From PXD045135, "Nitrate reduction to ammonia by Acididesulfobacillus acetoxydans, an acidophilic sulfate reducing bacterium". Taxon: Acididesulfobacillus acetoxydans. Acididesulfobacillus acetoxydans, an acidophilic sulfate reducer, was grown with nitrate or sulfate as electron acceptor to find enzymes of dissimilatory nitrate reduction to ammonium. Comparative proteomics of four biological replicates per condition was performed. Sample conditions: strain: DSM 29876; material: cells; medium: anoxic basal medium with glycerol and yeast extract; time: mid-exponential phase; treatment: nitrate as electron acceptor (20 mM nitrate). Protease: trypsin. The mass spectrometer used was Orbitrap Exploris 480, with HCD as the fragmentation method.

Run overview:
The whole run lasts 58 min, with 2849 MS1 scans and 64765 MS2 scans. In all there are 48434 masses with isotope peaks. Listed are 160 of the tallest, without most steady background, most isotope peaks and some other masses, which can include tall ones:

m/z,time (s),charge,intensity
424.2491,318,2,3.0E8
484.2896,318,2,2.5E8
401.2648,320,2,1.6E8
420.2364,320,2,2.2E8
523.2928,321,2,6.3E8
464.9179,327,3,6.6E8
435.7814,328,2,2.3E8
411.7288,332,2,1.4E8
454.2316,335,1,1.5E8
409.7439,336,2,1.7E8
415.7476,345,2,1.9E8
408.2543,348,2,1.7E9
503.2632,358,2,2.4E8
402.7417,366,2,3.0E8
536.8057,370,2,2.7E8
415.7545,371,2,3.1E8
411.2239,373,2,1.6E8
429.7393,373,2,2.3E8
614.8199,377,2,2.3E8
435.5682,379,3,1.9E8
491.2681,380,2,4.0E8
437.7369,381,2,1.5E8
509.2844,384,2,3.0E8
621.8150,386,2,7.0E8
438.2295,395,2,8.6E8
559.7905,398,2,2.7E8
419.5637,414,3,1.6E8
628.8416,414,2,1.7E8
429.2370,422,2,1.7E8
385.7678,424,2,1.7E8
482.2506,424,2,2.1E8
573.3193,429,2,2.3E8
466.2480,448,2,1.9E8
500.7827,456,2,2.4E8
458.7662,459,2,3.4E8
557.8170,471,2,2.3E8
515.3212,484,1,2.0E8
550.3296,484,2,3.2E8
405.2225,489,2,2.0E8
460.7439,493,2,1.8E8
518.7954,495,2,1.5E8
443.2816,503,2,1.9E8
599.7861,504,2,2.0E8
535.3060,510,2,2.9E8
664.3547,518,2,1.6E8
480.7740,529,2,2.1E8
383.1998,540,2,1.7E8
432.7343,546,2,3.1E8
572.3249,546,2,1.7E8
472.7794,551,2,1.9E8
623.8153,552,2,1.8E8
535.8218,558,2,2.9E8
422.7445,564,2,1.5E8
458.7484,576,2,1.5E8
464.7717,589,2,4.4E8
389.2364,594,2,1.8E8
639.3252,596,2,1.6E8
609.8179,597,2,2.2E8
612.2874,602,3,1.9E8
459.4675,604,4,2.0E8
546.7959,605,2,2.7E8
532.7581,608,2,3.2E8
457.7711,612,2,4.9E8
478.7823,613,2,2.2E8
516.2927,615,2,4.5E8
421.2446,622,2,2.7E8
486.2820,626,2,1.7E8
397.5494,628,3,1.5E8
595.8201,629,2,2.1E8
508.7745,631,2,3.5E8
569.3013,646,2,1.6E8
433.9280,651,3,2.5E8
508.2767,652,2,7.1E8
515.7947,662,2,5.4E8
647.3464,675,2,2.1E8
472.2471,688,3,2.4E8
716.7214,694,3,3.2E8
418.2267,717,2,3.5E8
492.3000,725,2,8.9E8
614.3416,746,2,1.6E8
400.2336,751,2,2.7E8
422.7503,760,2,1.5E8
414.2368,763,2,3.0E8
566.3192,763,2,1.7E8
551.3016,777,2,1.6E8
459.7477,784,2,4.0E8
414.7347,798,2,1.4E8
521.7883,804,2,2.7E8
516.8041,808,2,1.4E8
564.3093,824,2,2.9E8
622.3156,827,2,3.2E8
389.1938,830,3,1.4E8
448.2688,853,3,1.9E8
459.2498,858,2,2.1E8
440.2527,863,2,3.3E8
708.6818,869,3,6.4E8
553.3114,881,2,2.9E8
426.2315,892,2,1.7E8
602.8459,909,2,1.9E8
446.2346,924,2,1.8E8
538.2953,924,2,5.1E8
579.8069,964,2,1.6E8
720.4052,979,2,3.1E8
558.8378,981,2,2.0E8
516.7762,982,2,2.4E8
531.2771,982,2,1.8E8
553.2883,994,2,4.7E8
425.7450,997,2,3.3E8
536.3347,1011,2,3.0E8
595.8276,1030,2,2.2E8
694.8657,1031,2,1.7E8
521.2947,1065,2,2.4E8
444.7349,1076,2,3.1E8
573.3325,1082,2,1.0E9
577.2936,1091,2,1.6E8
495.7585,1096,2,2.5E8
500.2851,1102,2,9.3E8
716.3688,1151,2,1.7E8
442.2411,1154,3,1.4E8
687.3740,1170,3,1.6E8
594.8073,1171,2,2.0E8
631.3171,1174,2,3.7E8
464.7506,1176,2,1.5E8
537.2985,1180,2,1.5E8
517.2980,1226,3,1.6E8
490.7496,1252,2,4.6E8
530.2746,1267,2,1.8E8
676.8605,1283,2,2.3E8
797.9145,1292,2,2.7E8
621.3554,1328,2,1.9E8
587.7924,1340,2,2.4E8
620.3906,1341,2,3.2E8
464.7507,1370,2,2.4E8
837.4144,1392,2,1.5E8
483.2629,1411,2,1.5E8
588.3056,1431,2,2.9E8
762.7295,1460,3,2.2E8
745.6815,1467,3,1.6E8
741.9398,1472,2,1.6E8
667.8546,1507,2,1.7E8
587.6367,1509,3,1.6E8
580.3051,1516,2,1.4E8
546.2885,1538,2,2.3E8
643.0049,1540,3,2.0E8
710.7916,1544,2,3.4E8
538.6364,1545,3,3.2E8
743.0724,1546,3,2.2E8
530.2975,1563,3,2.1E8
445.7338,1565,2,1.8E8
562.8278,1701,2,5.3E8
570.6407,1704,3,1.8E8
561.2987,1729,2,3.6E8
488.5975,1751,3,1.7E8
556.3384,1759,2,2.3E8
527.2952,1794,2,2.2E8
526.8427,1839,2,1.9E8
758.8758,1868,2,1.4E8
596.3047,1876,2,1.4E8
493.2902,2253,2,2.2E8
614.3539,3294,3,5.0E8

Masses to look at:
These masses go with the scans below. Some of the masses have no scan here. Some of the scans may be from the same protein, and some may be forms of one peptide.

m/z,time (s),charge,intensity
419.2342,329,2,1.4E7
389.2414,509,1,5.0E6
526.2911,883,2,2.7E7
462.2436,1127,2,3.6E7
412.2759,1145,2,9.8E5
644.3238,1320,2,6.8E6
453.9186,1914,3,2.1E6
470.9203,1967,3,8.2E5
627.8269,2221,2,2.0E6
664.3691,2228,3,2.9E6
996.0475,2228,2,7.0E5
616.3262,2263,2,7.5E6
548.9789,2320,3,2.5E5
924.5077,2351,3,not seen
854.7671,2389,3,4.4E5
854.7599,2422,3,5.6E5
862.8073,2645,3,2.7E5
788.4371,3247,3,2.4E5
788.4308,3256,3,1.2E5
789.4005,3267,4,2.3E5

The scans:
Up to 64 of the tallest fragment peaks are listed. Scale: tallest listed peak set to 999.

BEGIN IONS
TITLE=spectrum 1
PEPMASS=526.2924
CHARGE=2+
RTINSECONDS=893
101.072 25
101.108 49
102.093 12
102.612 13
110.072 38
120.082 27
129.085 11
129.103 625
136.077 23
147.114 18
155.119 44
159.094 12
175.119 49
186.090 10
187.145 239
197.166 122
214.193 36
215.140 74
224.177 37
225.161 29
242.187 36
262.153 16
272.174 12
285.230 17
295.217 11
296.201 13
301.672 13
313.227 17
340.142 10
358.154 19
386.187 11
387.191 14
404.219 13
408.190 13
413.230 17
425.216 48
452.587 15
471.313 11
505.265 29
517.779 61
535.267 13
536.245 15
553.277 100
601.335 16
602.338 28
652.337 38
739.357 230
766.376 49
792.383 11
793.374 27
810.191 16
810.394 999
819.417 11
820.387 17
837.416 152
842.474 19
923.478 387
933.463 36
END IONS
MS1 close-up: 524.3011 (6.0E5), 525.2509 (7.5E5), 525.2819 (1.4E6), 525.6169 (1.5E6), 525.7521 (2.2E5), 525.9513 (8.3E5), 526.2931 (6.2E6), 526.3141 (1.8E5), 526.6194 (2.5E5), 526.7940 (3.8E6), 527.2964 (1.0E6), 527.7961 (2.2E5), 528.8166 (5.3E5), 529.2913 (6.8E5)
Ions assigned:
101.072	Q immonium
101.108	a1
136.077	Y immonium
159.094	W immonium
175.119	y1
214.193	a2
224.177	b2-H2O
225.161	b2-NH3
242.187	b2
262.153	y2
285.230	a3
295.217	b3-H2O
296.201	b3-NH3
313.227	b3
386.187	int AWQ
408.190	y3-NH3
425.216	y3
517.779	precursor-NH3(2+)
535.267	y4-H2O
536.245	y4-NH3
553.277	y4
739.357	y5
792.383	y6-H2O
793.374	y6-NH3
810.394	y6
923.478	y7
Peptide matches:
1. KIAWQYSR - 99%
Source protein: Uroporphyrinogen decarboxylase (URO-D) (DEACI_2562, A0A8S0X5Z3)

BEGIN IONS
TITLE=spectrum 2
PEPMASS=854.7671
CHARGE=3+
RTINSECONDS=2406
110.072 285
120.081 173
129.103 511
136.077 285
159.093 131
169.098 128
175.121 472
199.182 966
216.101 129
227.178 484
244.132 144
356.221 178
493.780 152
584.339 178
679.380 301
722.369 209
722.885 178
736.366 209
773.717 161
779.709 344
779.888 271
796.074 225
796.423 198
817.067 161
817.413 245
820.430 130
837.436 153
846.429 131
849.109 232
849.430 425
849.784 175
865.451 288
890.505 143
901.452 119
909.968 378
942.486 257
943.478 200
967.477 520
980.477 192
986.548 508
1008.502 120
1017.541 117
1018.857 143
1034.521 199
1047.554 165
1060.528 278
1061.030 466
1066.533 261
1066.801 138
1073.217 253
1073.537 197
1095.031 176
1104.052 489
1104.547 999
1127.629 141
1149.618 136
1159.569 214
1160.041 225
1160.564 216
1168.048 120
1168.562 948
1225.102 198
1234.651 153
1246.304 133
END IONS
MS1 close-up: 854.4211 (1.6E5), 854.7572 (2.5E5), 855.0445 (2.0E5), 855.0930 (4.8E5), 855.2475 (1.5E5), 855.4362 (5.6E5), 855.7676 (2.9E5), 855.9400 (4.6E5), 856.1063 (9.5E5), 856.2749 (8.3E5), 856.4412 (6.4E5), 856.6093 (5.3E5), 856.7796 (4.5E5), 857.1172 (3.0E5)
Ions assigned:
110.072	H immonium
120.081	F immonium
136.077	Y immonium
159.093	W immonium
175.121	y1
199.182	a2
227.178	b2
356.221	b3
679.380	y5
722.369	y12(2+)
736.366	y18(3+)
779.888	y13(2+)
817.067	y20(3+)
849.430	b14(2+)
865.451	y7
901.452	y15-NH3(2+)
909.968	y15(2+)
967.477	y16(2+)
980.477	y8
1060.528	y17(2+)
1061.030	y17(2+)+i
1095.031	y18-H2O(2+)
1104.052	y18(2+)
1104.547	y18(2+)+i
1159.569	y19-H2O(2+)
1160.041	y19-NH3(2+)
1168.562	y19(2+)
1225.102	y20(2+)
Peptide matches:
1. LLESWDFLDRHGIDADLIYDR - 99%
Source protein: Uroporphyrinogen decarboxylase (URO-D) (DEACI_2562, A0A8S0X5Z3)

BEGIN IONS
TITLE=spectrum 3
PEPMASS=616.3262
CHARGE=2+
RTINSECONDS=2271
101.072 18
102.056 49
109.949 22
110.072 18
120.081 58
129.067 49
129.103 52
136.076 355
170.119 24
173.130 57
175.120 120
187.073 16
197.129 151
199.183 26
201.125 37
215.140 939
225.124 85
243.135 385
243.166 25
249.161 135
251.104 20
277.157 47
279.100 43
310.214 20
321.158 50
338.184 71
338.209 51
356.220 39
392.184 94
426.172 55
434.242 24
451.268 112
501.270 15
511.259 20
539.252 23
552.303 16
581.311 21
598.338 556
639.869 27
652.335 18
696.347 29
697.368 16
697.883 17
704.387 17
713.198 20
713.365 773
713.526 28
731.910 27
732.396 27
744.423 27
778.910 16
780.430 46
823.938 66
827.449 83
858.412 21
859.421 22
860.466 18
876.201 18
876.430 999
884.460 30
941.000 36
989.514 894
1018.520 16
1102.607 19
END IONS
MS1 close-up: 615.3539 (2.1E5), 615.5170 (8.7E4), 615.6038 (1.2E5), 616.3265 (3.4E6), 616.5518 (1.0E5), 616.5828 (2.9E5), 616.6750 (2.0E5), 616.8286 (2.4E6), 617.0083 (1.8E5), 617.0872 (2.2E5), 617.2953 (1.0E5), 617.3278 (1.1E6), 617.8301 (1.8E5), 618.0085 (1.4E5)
Ions assigned:
102.056	a1
120.081	F immonium
136.076	Y immonium
175.120	y1
215.140	a2
225.124	b2-H2O
243.135	b2
249.161	int LY-CO
251.104	int YD-CO
277.157	int LY
279.100	int YD
321.158	y2-NH3
338.184	y2
338.209	b3-H2O
356.220	b3
392.184	int LYD
434.242	y3-NH3
451.268	y3
501.270	b4-H2O
539.252	int LYDF
581.311	y4-NH3
598.338	y4
713.365	y5
858.412	y6-H2O
859.421	y6-H2O+i
876.430	y6
989.514	y7
1102.607	y8
Peptide matches:
1. EILYDFLYR - 99%
Source protein: Uroporphyrinogen decarboxylase (URO-D) (DEACI_2562, A0A8S0X5Z3)

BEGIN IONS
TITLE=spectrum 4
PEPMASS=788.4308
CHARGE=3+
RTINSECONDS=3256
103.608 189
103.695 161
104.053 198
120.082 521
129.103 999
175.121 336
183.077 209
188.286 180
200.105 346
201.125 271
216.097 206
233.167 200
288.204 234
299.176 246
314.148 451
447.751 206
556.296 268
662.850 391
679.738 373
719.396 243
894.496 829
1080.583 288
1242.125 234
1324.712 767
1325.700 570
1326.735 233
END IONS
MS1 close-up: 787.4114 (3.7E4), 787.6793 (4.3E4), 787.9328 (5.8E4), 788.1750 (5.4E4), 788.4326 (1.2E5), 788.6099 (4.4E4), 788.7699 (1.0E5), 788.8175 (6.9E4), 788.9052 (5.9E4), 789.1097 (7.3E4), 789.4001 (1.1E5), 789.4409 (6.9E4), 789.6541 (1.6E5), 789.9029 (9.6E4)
Ions assigned:
120.082	F immonium
175.121	y1
183.077	b2-NH3
200.105	b2
201.125	int LS
314.148	b3
447.751	y7(2+)
556.296	y4
662.850	y10(2+)
719.396	y11(2+)
894.496	y7
1080.583	y8
1324.712	y10
Peptide matches:
1. AQNLALSLDIPFWPQLPHFR - 90%
Source protein: Uroporphyrinogen decarboxylase (URO-D) (DEACI_2562, A0A8S0X5Z3)

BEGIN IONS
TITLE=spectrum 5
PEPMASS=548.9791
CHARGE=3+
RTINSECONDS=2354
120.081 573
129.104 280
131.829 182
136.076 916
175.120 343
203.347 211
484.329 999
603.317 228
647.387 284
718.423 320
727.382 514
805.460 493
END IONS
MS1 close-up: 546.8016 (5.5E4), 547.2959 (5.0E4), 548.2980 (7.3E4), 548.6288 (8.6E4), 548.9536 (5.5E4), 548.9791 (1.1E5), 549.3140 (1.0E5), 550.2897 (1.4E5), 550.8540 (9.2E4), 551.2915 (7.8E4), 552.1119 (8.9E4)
Ions assigned:
120.081	F immonium
136.076	Y immonium
175.120	y1
484.329	y4
647.387	y5
718.423	y6
727.382	b6
805.460	y7
Peptide matches:
1. HFLTLDLSAYPLVR - 90%
Source protein: Uroporphyrinogen decarboxylase (URO-D) (DEACI_2562, A0A8S0X5Z3)

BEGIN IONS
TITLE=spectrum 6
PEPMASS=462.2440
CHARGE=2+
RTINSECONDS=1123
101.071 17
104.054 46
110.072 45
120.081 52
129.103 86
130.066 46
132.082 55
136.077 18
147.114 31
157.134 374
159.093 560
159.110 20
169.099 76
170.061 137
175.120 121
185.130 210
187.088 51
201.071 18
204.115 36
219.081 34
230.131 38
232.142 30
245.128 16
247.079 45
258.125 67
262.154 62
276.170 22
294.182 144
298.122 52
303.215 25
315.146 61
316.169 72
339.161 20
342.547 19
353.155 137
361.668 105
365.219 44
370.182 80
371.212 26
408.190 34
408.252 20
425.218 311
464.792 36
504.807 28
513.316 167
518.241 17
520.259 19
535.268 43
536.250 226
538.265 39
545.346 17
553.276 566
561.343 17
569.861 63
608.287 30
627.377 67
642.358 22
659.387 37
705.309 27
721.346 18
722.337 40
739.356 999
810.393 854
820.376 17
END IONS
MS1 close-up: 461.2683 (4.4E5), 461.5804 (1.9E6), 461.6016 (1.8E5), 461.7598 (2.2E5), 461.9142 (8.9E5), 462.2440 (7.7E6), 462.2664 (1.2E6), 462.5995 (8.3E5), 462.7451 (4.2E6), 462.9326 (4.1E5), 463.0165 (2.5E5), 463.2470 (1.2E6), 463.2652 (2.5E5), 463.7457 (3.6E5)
Relative to scan 1, this peptide measures about 128.10 Da lighter. Shared peaks include that scan's y1, y2, y3, y4, y5 and y6. Moved by the same mass: scan 1's b3 to 185.130 (b2 here).
Ions assigned:
101.071	Q immonium
136.077	Y immonium
157.134	a2
159.093	W immonium
175.120	y1
185.130	b2
230.131	int AW-CO
245.128	y2-NH3
258.125	int AW
262.154	y2
315.146	int WQ
361.668	y5-NH3(2+)
370.182	y5(2+)
371.212	b3
408.190	y3-NH3
425.218	y3
535.268	y4-H2O
536.250	y4-NH3
553.276	y4
721.346	y5-H2O
722.337	y5-NH3
739.356	y5
810.393	y6
Peptide matches:
1. IAWQYSR - 99%
Source protein: Uroporphyrinogen decarboxylase (URO-D) (DEACI_2562, A0A8S0X5Z3)

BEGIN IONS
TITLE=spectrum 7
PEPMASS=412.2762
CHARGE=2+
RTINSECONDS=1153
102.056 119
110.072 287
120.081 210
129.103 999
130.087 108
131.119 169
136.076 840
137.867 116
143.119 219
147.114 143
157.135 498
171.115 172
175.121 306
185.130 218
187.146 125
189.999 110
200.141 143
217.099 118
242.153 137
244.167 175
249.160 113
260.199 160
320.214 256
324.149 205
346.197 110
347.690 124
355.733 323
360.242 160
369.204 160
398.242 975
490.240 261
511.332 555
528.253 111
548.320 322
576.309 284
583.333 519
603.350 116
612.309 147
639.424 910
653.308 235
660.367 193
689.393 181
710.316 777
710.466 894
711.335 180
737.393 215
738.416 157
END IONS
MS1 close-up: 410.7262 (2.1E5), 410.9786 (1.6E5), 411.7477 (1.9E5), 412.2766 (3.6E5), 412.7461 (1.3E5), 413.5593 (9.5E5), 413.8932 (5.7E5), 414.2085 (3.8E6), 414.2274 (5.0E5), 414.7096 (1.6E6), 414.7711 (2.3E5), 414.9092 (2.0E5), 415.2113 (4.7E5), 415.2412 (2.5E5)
Ions assigned:
129.103	y1-H2O
130.087	y1-NH3
147.114	y1
157.135	a2
185.130	b2
244.167	y2
320.214	y6(2+)
355.733	y7(2+)
398.242	y4
511.332	y5
639.424	y6
710.466	y7
Peptide matches:
1. LAKLPGPK - 99%
Source protein: Uroporphyrinogen decarboxylase (URO-D) (DEACI_2562, A0A8S0X5Z3)

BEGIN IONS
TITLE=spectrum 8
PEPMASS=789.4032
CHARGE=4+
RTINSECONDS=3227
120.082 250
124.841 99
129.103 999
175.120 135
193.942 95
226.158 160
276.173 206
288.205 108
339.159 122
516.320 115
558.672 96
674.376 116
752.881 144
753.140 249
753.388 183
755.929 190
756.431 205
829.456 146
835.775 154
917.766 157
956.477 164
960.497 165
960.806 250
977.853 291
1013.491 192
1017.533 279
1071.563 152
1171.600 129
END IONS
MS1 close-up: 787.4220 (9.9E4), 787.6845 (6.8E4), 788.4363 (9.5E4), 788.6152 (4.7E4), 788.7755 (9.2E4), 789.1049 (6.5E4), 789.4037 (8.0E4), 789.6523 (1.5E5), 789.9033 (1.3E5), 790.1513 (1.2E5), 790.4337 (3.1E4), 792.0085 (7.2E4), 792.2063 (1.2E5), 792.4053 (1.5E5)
Ions assigned:
120.082	F immonium
175.120	y1
276.173	b2
288.205	y2
516.320	y4
755.929	y13(2+)
756.431	y6-NH3
829.456	y14(2+)
956.477	b24(3+)
1017.533	y8
1071.563	y18(2+)
Peptide matches:
1. FKEDMYAQFAEHFPGILIDEEKEVLR - 90%
Source protein: Uroporphyrinogen decarboxylase (URO-D) (DEACI_2562, A0A8S0X5Z3)

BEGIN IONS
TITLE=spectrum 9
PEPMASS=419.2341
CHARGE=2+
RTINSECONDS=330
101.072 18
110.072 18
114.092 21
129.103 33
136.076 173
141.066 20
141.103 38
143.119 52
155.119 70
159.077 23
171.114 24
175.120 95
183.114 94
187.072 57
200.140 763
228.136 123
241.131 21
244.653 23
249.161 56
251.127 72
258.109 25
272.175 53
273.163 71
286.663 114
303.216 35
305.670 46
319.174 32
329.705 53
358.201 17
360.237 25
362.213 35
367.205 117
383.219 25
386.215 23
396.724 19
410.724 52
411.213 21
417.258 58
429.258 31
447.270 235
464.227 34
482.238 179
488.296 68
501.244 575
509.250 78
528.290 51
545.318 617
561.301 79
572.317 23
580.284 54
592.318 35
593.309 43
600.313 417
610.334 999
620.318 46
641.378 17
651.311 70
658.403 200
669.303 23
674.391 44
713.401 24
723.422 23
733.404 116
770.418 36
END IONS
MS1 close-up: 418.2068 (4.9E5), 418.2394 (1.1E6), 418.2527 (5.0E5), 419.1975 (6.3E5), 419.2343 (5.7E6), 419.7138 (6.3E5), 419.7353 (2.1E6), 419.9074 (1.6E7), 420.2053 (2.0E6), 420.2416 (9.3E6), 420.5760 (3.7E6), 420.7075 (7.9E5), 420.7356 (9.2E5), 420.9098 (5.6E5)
Ions assigned:
129.103	y1-H2O
136.076	Y immonium
200.140	a2
228.136	b2
303.216	y2
305.670	y5(2+)
360.237	y3
362.213	y6(2+)
410.724	precursor-NH3(2+)
429.258	y4-H2O
447.270	y4
464.227	int YSGR
592.318	y5-H2O
593.309	y5-NH3
610.334	y5
723.422	y6
Peptide matches:
1. NIYSGRK - 99%
Source protein: Uroporphyrinogen decarboxylase (URO-D) (DEACI_2562, A0A8S0X5Z3)

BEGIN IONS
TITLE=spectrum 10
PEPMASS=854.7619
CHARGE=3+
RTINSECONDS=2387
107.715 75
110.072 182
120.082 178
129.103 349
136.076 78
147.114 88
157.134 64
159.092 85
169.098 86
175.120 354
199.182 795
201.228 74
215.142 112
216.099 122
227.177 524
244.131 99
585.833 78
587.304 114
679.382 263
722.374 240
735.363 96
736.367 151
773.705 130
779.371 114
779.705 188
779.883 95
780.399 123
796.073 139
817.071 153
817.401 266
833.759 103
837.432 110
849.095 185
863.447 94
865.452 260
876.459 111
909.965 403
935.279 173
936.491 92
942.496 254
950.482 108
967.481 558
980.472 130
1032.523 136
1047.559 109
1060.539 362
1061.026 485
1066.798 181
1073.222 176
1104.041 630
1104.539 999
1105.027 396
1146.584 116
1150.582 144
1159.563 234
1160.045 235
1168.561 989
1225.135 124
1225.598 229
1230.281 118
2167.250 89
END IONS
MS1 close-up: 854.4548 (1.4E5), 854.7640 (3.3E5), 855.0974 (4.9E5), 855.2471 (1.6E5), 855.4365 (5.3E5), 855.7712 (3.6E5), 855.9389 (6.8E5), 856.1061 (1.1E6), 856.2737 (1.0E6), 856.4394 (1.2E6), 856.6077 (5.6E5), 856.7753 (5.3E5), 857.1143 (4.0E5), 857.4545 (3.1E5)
Same precursor as scan 2 and at about the same time. Shared peaks include scan 2's y8, y12(2+), y13(2+), y15(2+), y16(2+), y18(2+), y19(2+) and y20(3+).
Ions assigned:
110.072	H immonium
120.082	F immonium
136.076	Y immonium
159.092	W immonium
175.120	y1
199.182	a2
227.177	b2
679.382	y5
722.374	y12(2+)
735.363	b12(2+)
779.371	y19(3+)
779.705	y19(3+)+i
779.883	y13(2+)
817.071	y20(3+)
817.401	y20(3+)+i
849.095	precursor-NH3(3+)
865.452	y7
909.965	y15(2+)
967.481	y16(2+)
980.472	y8
1104.041	y18(2+)
1104.539	y18(2+)+i
1150.582	y10
1159.563	y19-H2O(2+)
1160.045	y19-NH3(2+)
1168.561	y19(2+)
Peptide matches:
1. LLESWDFLDRHGIDADLIYDR - 99%
Source protein: Uroporphyrinogen decarboxylase (URO-D) (DEACI_2562, A0A8S0X5Z3)

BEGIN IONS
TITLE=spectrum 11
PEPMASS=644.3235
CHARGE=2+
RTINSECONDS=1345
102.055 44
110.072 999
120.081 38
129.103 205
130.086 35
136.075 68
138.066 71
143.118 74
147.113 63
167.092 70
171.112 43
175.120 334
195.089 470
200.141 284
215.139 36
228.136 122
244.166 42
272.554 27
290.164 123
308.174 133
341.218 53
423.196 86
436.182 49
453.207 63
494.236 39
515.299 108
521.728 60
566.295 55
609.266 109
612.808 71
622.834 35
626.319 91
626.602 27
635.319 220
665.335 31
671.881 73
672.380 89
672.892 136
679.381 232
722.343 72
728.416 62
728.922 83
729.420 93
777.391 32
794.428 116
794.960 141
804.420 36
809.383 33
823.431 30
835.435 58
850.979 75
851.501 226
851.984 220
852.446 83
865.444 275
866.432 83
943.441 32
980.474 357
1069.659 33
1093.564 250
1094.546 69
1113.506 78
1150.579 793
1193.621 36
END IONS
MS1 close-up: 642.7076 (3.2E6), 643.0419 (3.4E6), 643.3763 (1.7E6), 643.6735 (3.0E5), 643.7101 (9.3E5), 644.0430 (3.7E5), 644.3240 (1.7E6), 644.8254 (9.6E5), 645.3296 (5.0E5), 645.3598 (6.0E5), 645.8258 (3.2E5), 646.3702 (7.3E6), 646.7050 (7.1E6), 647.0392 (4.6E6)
Compared with scan 10, this peptide measures about 1274.63 Da lighter. Recurring here: that scan's y1, y5, y7, y8 and y10.
Ions assigned:
110.072	H immonium
136.075	Y immonium
143.118	int GI-CO
167.092	a2
171.112	int GI
175.120	y1
195.089	b2
290.164	b3-H2O
308.174	b3
423.196	b4
436.182	y3-NH3
453.207	y3
494.236	b5
566.295	y4
609.266	b6
635.319	precursor-H2O(2+)
679.381	y5
722.343	b7
835.435	b8
865.444	y7
980.474	y8
1093.564	y9
1150.579	y10
Peptide matches:
1. HGIDADLIYDR - 99%
Source protein: Uroporphyrinogen decarboxylase (URO-D) (DEACI_2562, A0A8S0X5Z3)

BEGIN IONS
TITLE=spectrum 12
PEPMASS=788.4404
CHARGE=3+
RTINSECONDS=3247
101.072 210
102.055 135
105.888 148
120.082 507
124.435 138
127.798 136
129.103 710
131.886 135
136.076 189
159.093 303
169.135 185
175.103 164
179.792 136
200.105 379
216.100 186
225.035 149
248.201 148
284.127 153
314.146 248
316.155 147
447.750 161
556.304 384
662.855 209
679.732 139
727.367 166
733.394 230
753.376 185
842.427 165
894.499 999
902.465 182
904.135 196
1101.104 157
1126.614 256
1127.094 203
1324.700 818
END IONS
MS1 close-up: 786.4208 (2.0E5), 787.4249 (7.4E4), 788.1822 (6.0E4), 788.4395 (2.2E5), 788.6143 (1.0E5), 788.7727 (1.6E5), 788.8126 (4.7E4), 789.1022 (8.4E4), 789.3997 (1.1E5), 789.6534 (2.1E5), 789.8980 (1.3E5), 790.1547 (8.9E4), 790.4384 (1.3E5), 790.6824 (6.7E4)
The same precursor as scan 4 and at about the same time. Recurring here: scan 4's b2, b3, y4, y7, y7(2+), y10 and y10(2+).
Ions assigned:
101.072	Q immonium
120.082	F immonium
159.093	W immonium
200.105	b2
314.146	b3
447.750	y7(2+)
556.304	y4
662.855	y10(2+)
894.499	y7
1324.700	y10
Peptide matches:
1. AQNLALSLDIPFWPQLPHFR - 90%
Source protein: Uroporphyrinogen decarboxylase (URO-D) (DEACI_2562, A0A8S0X5Z3)

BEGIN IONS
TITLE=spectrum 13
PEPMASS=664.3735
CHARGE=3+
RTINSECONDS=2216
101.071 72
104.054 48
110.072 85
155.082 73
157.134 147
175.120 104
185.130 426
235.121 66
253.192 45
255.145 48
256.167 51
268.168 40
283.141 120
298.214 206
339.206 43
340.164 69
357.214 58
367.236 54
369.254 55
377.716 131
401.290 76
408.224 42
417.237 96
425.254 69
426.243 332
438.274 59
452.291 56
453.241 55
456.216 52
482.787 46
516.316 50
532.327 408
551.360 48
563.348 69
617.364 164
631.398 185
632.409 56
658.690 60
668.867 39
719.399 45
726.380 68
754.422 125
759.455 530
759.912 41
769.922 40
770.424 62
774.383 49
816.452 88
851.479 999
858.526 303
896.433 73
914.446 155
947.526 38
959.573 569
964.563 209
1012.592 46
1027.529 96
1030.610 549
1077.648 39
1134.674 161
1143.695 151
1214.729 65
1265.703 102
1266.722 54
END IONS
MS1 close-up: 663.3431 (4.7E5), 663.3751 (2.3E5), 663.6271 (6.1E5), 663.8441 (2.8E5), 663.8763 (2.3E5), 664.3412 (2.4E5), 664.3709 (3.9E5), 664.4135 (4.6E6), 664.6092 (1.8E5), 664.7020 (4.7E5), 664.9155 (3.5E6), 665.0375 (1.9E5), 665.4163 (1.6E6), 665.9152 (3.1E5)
Ions assigned:
101.071	Q immonium
104.054	M immonium
110.072	H immonium
155.082	b2
175.120	y1
235.121	int PH
255.145	a3
283.141	b3
340.164	b4
377.716	y6(2+)
401.290	y3
417.237	y7-H2O(2+)
426.243	y7(2+)
482.787	y8(2+)
516.316	y4
617.364	y5
658.690	precursor-NH3(3+)
719.399	y13(2+)
726.380	b8
754.422	y6
769.922	y14(2+)
770.424	y14(2+)+i
851.479	y7
896.433	b10-H2O
914.446	b10
947.526	y18(2+)
964.563	y8
1027.529	b11
1077.648	y9
1134.674	y10
1265.703	y11
Peptide matches:
1. PGQGLTTAMGILPHTDLIR - 90%
Source protein: Uroporphyrinogen decarboxylase (URO-D) (DEACI_2562, A0A8S0X5Z3)

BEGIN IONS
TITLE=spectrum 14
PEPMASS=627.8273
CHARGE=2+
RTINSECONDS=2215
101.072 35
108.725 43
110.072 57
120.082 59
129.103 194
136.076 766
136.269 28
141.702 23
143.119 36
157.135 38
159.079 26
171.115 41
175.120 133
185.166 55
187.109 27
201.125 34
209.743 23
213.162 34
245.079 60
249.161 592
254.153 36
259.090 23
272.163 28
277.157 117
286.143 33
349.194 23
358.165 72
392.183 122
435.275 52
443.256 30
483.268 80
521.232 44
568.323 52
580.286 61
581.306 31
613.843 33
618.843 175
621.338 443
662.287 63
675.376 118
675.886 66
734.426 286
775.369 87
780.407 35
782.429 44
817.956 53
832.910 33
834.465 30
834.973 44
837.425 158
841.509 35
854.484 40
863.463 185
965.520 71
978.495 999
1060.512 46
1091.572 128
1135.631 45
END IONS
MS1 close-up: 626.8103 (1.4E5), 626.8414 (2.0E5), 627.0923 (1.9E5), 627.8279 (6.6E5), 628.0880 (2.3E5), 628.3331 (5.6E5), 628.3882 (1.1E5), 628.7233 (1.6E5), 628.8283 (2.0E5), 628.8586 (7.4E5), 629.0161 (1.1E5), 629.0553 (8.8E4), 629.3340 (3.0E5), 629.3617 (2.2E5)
Ions assigned:
120.082	F immonium
136.076	Y immonium
143.119	int LG-CO
171.115	int LG
175.120	y1
245.079	int DE
249.161	a2
277.157	b2
358.165	int LDE
392.183	b3
435.275	y3
521.232	b4
621.338	y5
734.426	y6
863.463	y7
978.495	y8
1091.572	y9
Peptide matches:
1. YLDELGEFLR - 99%
Source protein: Uroporphyrinogen decarboxylase (URO-D) (DEACI_2562, A0A8S0X5Z3)
Apparently also in the isolation window: M[+15.9949]QEKEIVADVLTGLKGSLGNYAR, charge 4, m/z 627.84; its peaks: y5 580.286, b5 662.287, b6 775.369, y7 780.407, y8 837.425, y9 965.520, y11 1135.631

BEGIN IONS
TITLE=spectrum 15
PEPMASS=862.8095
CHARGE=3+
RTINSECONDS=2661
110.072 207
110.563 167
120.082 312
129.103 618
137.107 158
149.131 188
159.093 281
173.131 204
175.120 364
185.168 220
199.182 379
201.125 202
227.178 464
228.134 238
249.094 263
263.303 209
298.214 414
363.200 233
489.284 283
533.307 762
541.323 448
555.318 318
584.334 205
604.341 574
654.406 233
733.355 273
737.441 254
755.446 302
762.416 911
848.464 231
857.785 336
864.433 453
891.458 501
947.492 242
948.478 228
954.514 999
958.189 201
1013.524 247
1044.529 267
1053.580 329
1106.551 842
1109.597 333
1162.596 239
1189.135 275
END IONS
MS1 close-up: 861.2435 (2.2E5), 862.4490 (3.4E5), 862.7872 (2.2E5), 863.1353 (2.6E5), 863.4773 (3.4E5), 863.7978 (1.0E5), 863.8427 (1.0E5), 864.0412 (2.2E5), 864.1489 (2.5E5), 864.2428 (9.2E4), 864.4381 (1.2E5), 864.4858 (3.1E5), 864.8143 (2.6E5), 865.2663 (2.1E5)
Ions assigned:
159.093	W immonium
173.131	int LS-CO
175.120	y1
199.182	a2
201.125	int LS
227.178	b2
298.214	b3
363.200	y3
533.307	y5
541.323	b5
604.341	y6
654.406	b6
737.441	b7-H2O
755.446	b7
762.416	y8
891.458	y9
1106.551	y11
Peptide matches:
1. IIAWGLTPTLTAELSQESAAGLTSR - 90%
Source protein: Uroporphyrinogen decarboxylase (URO-D) (DEACI_2562, A0A8S0X5Z3)

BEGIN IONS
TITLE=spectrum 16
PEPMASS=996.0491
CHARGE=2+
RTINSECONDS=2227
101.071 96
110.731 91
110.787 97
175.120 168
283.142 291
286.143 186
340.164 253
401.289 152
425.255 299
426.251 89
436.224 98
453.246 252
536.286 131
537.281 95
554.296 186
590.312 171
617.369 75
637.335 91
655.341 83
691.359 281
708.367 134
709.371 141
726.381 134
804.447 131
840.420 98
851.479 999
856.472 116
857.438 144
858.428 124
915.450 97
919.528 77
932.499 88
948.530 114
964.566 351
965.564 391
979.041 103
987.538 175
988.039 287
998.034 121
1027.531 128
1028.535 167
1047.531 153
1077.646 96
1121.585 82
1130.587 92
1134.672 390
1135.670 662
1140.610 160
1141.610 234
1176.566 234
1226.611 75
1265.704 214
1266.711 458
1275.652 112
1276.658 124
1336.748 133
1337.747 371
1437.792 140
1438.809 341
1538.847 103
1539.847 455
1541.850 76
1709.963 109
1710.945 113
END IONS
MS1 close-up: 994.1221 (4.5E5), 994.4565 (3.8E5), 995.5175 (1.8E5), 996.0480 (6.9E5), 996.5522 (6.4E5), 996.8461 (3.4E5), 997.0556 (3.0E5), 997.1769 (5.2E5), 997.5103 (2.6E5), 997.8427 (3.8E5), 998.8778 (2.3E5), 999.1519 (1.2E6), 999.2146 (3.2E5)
The same neutral mass as scan 13, at another charge and at about the same time. Shared peaks include scan 13's y1, y3, y5, y7, y8, y9, y10 and y11.
Ions assigned:
101.071	Q immonium
175.120	y1
283.142	b3
340.164	b4
401.289	y3
425.255	a5
436.224	b5-NH3
453.246	b5
536.286	b6-H2O
554.296	b6
617.369	y5
637.335	b7-H2O
655.341	b7
708.367	b8-H2O
726.381	b8
851.479	y7
964.566	y8
965.564	y8+i
987.538	precursor-NH3(2+)
988.039	precursor-NH3(2+)+i
1027.531	b11
1077.646	y9
1134.672	y10
1140.610	b12
1265.704	y11
1336.748	y12
1437.792	y13
1538.847	y14
Peptide matches:
1. PGQGLTTAMGILPHTDLIR - 99%
Source protein: Uroporphyrinogen decarboxylase (URO-D) (DEACI_2562, A0A8S0X5Z3)

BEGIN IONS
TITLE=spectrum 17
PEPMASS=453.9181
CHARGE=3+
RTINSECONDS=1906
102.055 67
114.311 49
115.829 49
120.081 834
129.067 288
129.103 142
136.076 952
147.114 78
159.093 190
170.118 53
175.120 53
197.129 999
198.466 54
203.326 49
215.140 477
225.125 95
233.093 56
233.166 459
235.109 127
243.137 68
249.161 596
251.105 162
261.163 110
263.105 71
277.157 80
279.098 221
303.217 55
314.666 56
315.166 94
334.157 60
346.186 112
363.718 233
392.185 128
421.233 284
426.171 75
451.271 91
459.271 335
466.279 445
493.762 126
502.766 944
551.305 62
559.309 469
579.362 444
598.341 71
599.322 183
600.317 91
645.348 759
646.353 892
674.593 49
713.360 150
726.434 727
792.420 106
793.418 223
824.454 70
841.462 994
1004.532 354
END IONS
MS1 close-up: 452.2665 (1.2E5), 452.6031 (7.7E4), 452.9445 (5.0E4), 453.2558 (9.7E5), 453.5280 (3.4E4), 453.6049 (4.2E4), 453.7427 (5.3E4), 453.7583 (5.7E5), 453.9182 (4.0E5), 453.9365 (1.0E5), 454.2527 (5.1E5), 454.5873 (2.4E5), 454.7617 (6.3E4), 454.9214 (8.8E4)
Against scan 3, the neutral mass is about 128.09 Da heavier. Shared peaks include scan 3's b2. Shifted by that mass: scan 3's y1 to 303.217 (y2 here), y2 to 466.279 (y3 here), y3 to 579.362 (y4 here), y4 to 726.434 (y5 here), y5 to 841.462 (y6 here).
Ions assigned:
102.055	a1
120.081	F immonium
129.103	y1-H2O
136.076	Y immonium
147.114	y1
215.140	a2
225.125	b2-H2O
235.109	int DF-CO
243.137	b2
249.161	int LY-CO
251.105	int YD-CO
263.105	int DF
277.157	int LY
279.098	int YD
303.217	y2
363.718	y5(2+)
392.185	int LYD
421.233	y6(2+)
426.171	int YDF
466.279	y3
493.762	y7-H2O(2+)
502.766	y7(2+)
559.309	y8(2+)
579.362	y4
726.434	y5
841.462	y6
1004.532	y7
Peptide matches:
1. EILYDFLYRK - 99%
Source protein: Uroporphyrinogen decarboxylase (URO-D) (DEACI_2562, A0A8S0X5Z3)
Apparently also in the isolation window: LFWLNGR, charge 2, m/z 453.26; its peaks: y1 175.120, b2 261.163, y3 346.186, y4 459.271, y5 645.348, y6 792.420

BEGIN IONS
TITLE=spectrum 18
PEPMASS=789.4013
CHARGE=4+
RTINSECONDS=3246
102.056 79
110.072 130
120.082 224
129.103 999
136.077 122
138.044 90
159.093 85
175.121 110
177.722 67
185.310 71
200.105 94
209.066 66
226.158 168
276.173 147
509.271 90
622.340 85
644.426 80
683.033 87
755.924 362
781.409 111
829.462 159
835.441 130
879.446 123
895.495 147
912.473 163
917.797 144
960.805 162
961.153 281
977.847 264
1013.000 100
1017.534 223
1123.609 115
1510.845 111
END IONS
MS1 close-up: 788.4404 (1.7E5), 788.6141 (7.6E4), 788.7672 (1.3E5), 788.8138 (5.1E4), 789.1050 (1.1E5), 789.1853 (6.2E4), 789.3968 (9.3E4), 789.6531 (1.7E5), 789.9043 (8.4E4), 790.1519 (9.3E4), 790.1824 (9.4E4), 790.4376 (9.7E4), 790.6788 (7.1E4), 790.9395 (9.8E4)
Same precursor as scan 8 and at about the same time. The peaks in common include that scan's b2, y1, y8, y13(2+) and y14(2+).
Ions assigned:
102.056	E immonium
110.072	H immonium
120.082	F immonium
136.077	Y immonium
175.121	y1
276.173	b2
509.271	y8(2+)
622.340	y10(2+)
644.426	y5
755.924	y13(2+)
829.462	y14(2+)
835.441	y21(3+)
1013.000	b17(2+)
1017.534	y8
1510.845	y13
Peptide matches:
1. FKEDMYAQFAEHFPGILIDEEKEVLR - 90%
Source protein: Uroporphyrinogen decarboxylase (URO-D) (DEACI_2562, A0A8S0X5Z3)

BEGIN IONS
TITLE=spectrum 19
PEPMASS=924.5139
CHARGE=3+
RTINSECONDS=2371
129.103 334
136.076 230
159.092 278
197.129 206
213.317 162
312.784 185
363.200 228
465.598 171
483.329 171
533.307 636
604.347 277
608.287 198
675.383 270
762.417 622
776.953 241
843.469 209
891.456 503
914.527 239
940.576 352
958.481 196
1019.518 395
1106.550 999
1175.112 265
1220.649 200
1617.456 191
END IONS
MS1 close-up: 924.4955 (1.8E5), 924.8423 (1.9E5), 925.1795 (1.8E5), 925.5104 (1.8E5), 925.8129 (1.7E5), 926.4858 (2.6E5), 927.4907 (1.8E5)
Compared with scan 15, this peptide measures about 185.11 Da heavier. Shared peaks include scan 15's y3, y5, y6, y8, y9 and y11. Shifted by that mass: scan 15's b3 to 483.329 (b5 here), b7 to 940.576 (b9 here).
Ions assigned:
159.092	W immonium
363.200	y3
483.329	b5
533.307	y5
604.347	y6
675.383	y7
762.417	y8
776.953	b15(2+)
891.456	y9
940.576	b9
958.481	y19-NH3(2+)
1019.518	y10
1106.550	y11
Peptide matches:
1. GKIIAWGLTPTLTAELSQESAAGLTSR - 90%
Source protein: Uroporphyrinogen decarboxylase (URO-D) (DEACI_2562, A0A8S0X5Z3)

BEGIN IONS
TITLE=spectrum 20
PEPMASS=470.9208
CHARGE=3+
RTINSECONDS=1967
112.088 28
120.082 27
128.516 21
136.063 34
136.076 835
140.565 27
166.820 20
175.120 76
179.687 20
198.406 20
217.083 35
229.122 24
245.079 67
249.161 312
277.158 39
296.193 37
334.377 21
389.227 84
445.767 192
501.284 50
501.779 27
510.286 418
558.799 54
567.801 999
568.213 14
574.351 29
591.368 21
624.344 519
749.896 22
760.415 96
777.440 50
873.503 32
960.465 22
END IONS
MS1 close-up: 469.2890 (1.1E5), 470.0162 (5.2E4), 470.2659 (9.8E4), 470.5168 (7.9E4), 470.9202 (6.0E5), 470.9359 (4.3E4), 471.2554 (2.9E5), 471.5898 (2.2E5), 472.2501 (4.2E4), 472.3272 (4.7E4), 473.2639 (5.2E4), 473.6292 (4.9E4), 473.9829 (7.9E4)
Compared with scan 14, this peptide measures about 156.10 Da heavier. The peaks in common include scan 14's b2 and y1. Shifted by that mass: that scan's y3 to 591.368 (y4 here), y5 to 777.440 (y6 here).
Ions assigned:
112.088	R-NH3 immonium
120.082	F immonium
136.076	Y immonium
175.120	y1
217.083	int DE-CO
229.122	int LD
245.079	int DE
249.161	a2
277.158	b2
296.193	y4(2+)
389.227	y6(2+)
445.767	y7(2+)
501.284	y8-H2O(2+)
501.779	y8-NH3(2+)
510.286	y8(2+)
558.799	y9-H2O(2+)
567.801	y9(2+)
574.351	y4-NH3
591.368	y4
624.344	y10(2+)
760.415	y6-NH3
777.440	y6
873.503	y7-NH3
Peptide matches:
1. YLDELGEFLRR - 99%
Source protein: Uroporphyrinogen decarboxylase (URO-D) (DEACI_2562, A0A8S0X5Z3)

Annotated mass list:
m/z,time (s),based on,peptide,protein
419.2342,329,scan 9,NIYSGRK,Uroporphyrinogen decarboxylase (URO-D) (A0A8S0X5Z3)
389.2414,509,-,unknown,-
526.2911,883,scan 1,KIAWQYSR,Uroporphyrinogen decarboxylase (URO-D) (A0A8S0X5Z3)
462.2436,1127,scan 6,IAWQYSR,Uroporphyrinogen decarboxylase (URO-D) (A0A8S0X5Z3)
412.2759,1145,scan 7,LAKLPGPK,Uroporphyrinogen decarboxylase (URO-D) (A0A8S0X5Z3)
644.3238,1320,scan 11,HGIDADLIYDR,Uroporphyrinogen decarboxylase (URO-D) (A0A8S0X5Z3)
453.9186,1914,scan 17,EILYDFLYRK,Uroporphyrinogen decarboxylase (URO-D) (A0A8S0X5Z3)
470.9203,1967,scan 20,YLDELGEFLRR,Uroporphyrinogen decarboxylase (URO-D) (A0A8S0X5Z3)
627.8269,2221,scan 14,YLDELGEFLR,Uroporphyrinogen decarboxylase (URO-D) (A0A8S0X5Z3)
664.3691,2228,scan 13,PGQGLTTAMGILPHTDLIR,Uroporphyrinogen decarboxylase (URO-D) (A0A8S0X5Z3)
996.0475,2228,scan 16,PGQGLTTAMGILPHTDLIR,Uroporphyrinogen decarboxylase (URO-D) (A0A8S0X5Z3)
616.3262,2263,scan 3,EILYDFLYR,Uroporphyrinogen decarboxylase (URO-D) (A0A8S0X5Z3)
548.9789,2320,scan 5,HFLTLDLSAYPLVR,Uroporphyrinogen decarboxylase (URO-D) (A0A8S0X5Z3)
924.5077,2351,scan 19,GKIIAWGLTPTLTAELSQESAAGLTSR,Uroporphyrinogen decarboxylase (URO-D) (A0A8S0X5Z3)
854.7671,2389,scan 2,LLESWDFLDRHGIDADLIYDR,Uroporphyrinogen decarboxylase (URO-D) (A0A8S0X5Z3)
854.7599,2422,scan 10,LLESWDFLDRHGIDADLIYDR,Uroporphyrinogen decarboxylase (URO-D) (A0A8S0X5Z3)
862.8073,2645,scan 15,IIAWGLTPTLTAELSQESAAGLTSR,Uroporphyrinogen decarboxylase (URO-D) (A0A8S0X5Z3)
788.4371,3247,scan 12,AQNLALSLDIPFWPQLPHFR,Uroporphyrinogen decarboxylase (URO-D) (A0A8S0X5Z3)
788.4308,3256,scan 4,AQNLALSLDIPFWPQLPHFR,Uroporphyrinogen decarboxylase (URO-D) (A0A8S0X5Z3)
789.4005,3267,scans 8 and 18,FKEDMYAQFAEHFPGILIDEEKEVLR,Uroporphyrinogen decarboxylase (URO-D) (A0A8S0X5Z3)

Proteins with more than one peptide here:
- Scans 1, 2, 3, 4, 5, 6, 7, 8, 9, 10, 11, 12, 13, 14, 15, 16, 17, 18, 19 and 20: 16 peptides of Uroporphyrinogen decarboxylase (URO-D) (DEACI_2562, A0A8S0X5Z3). These scans cover residues 6-70, 105-118, 147-163, 203-210, 245-303 and 339-345 of its 347 residues.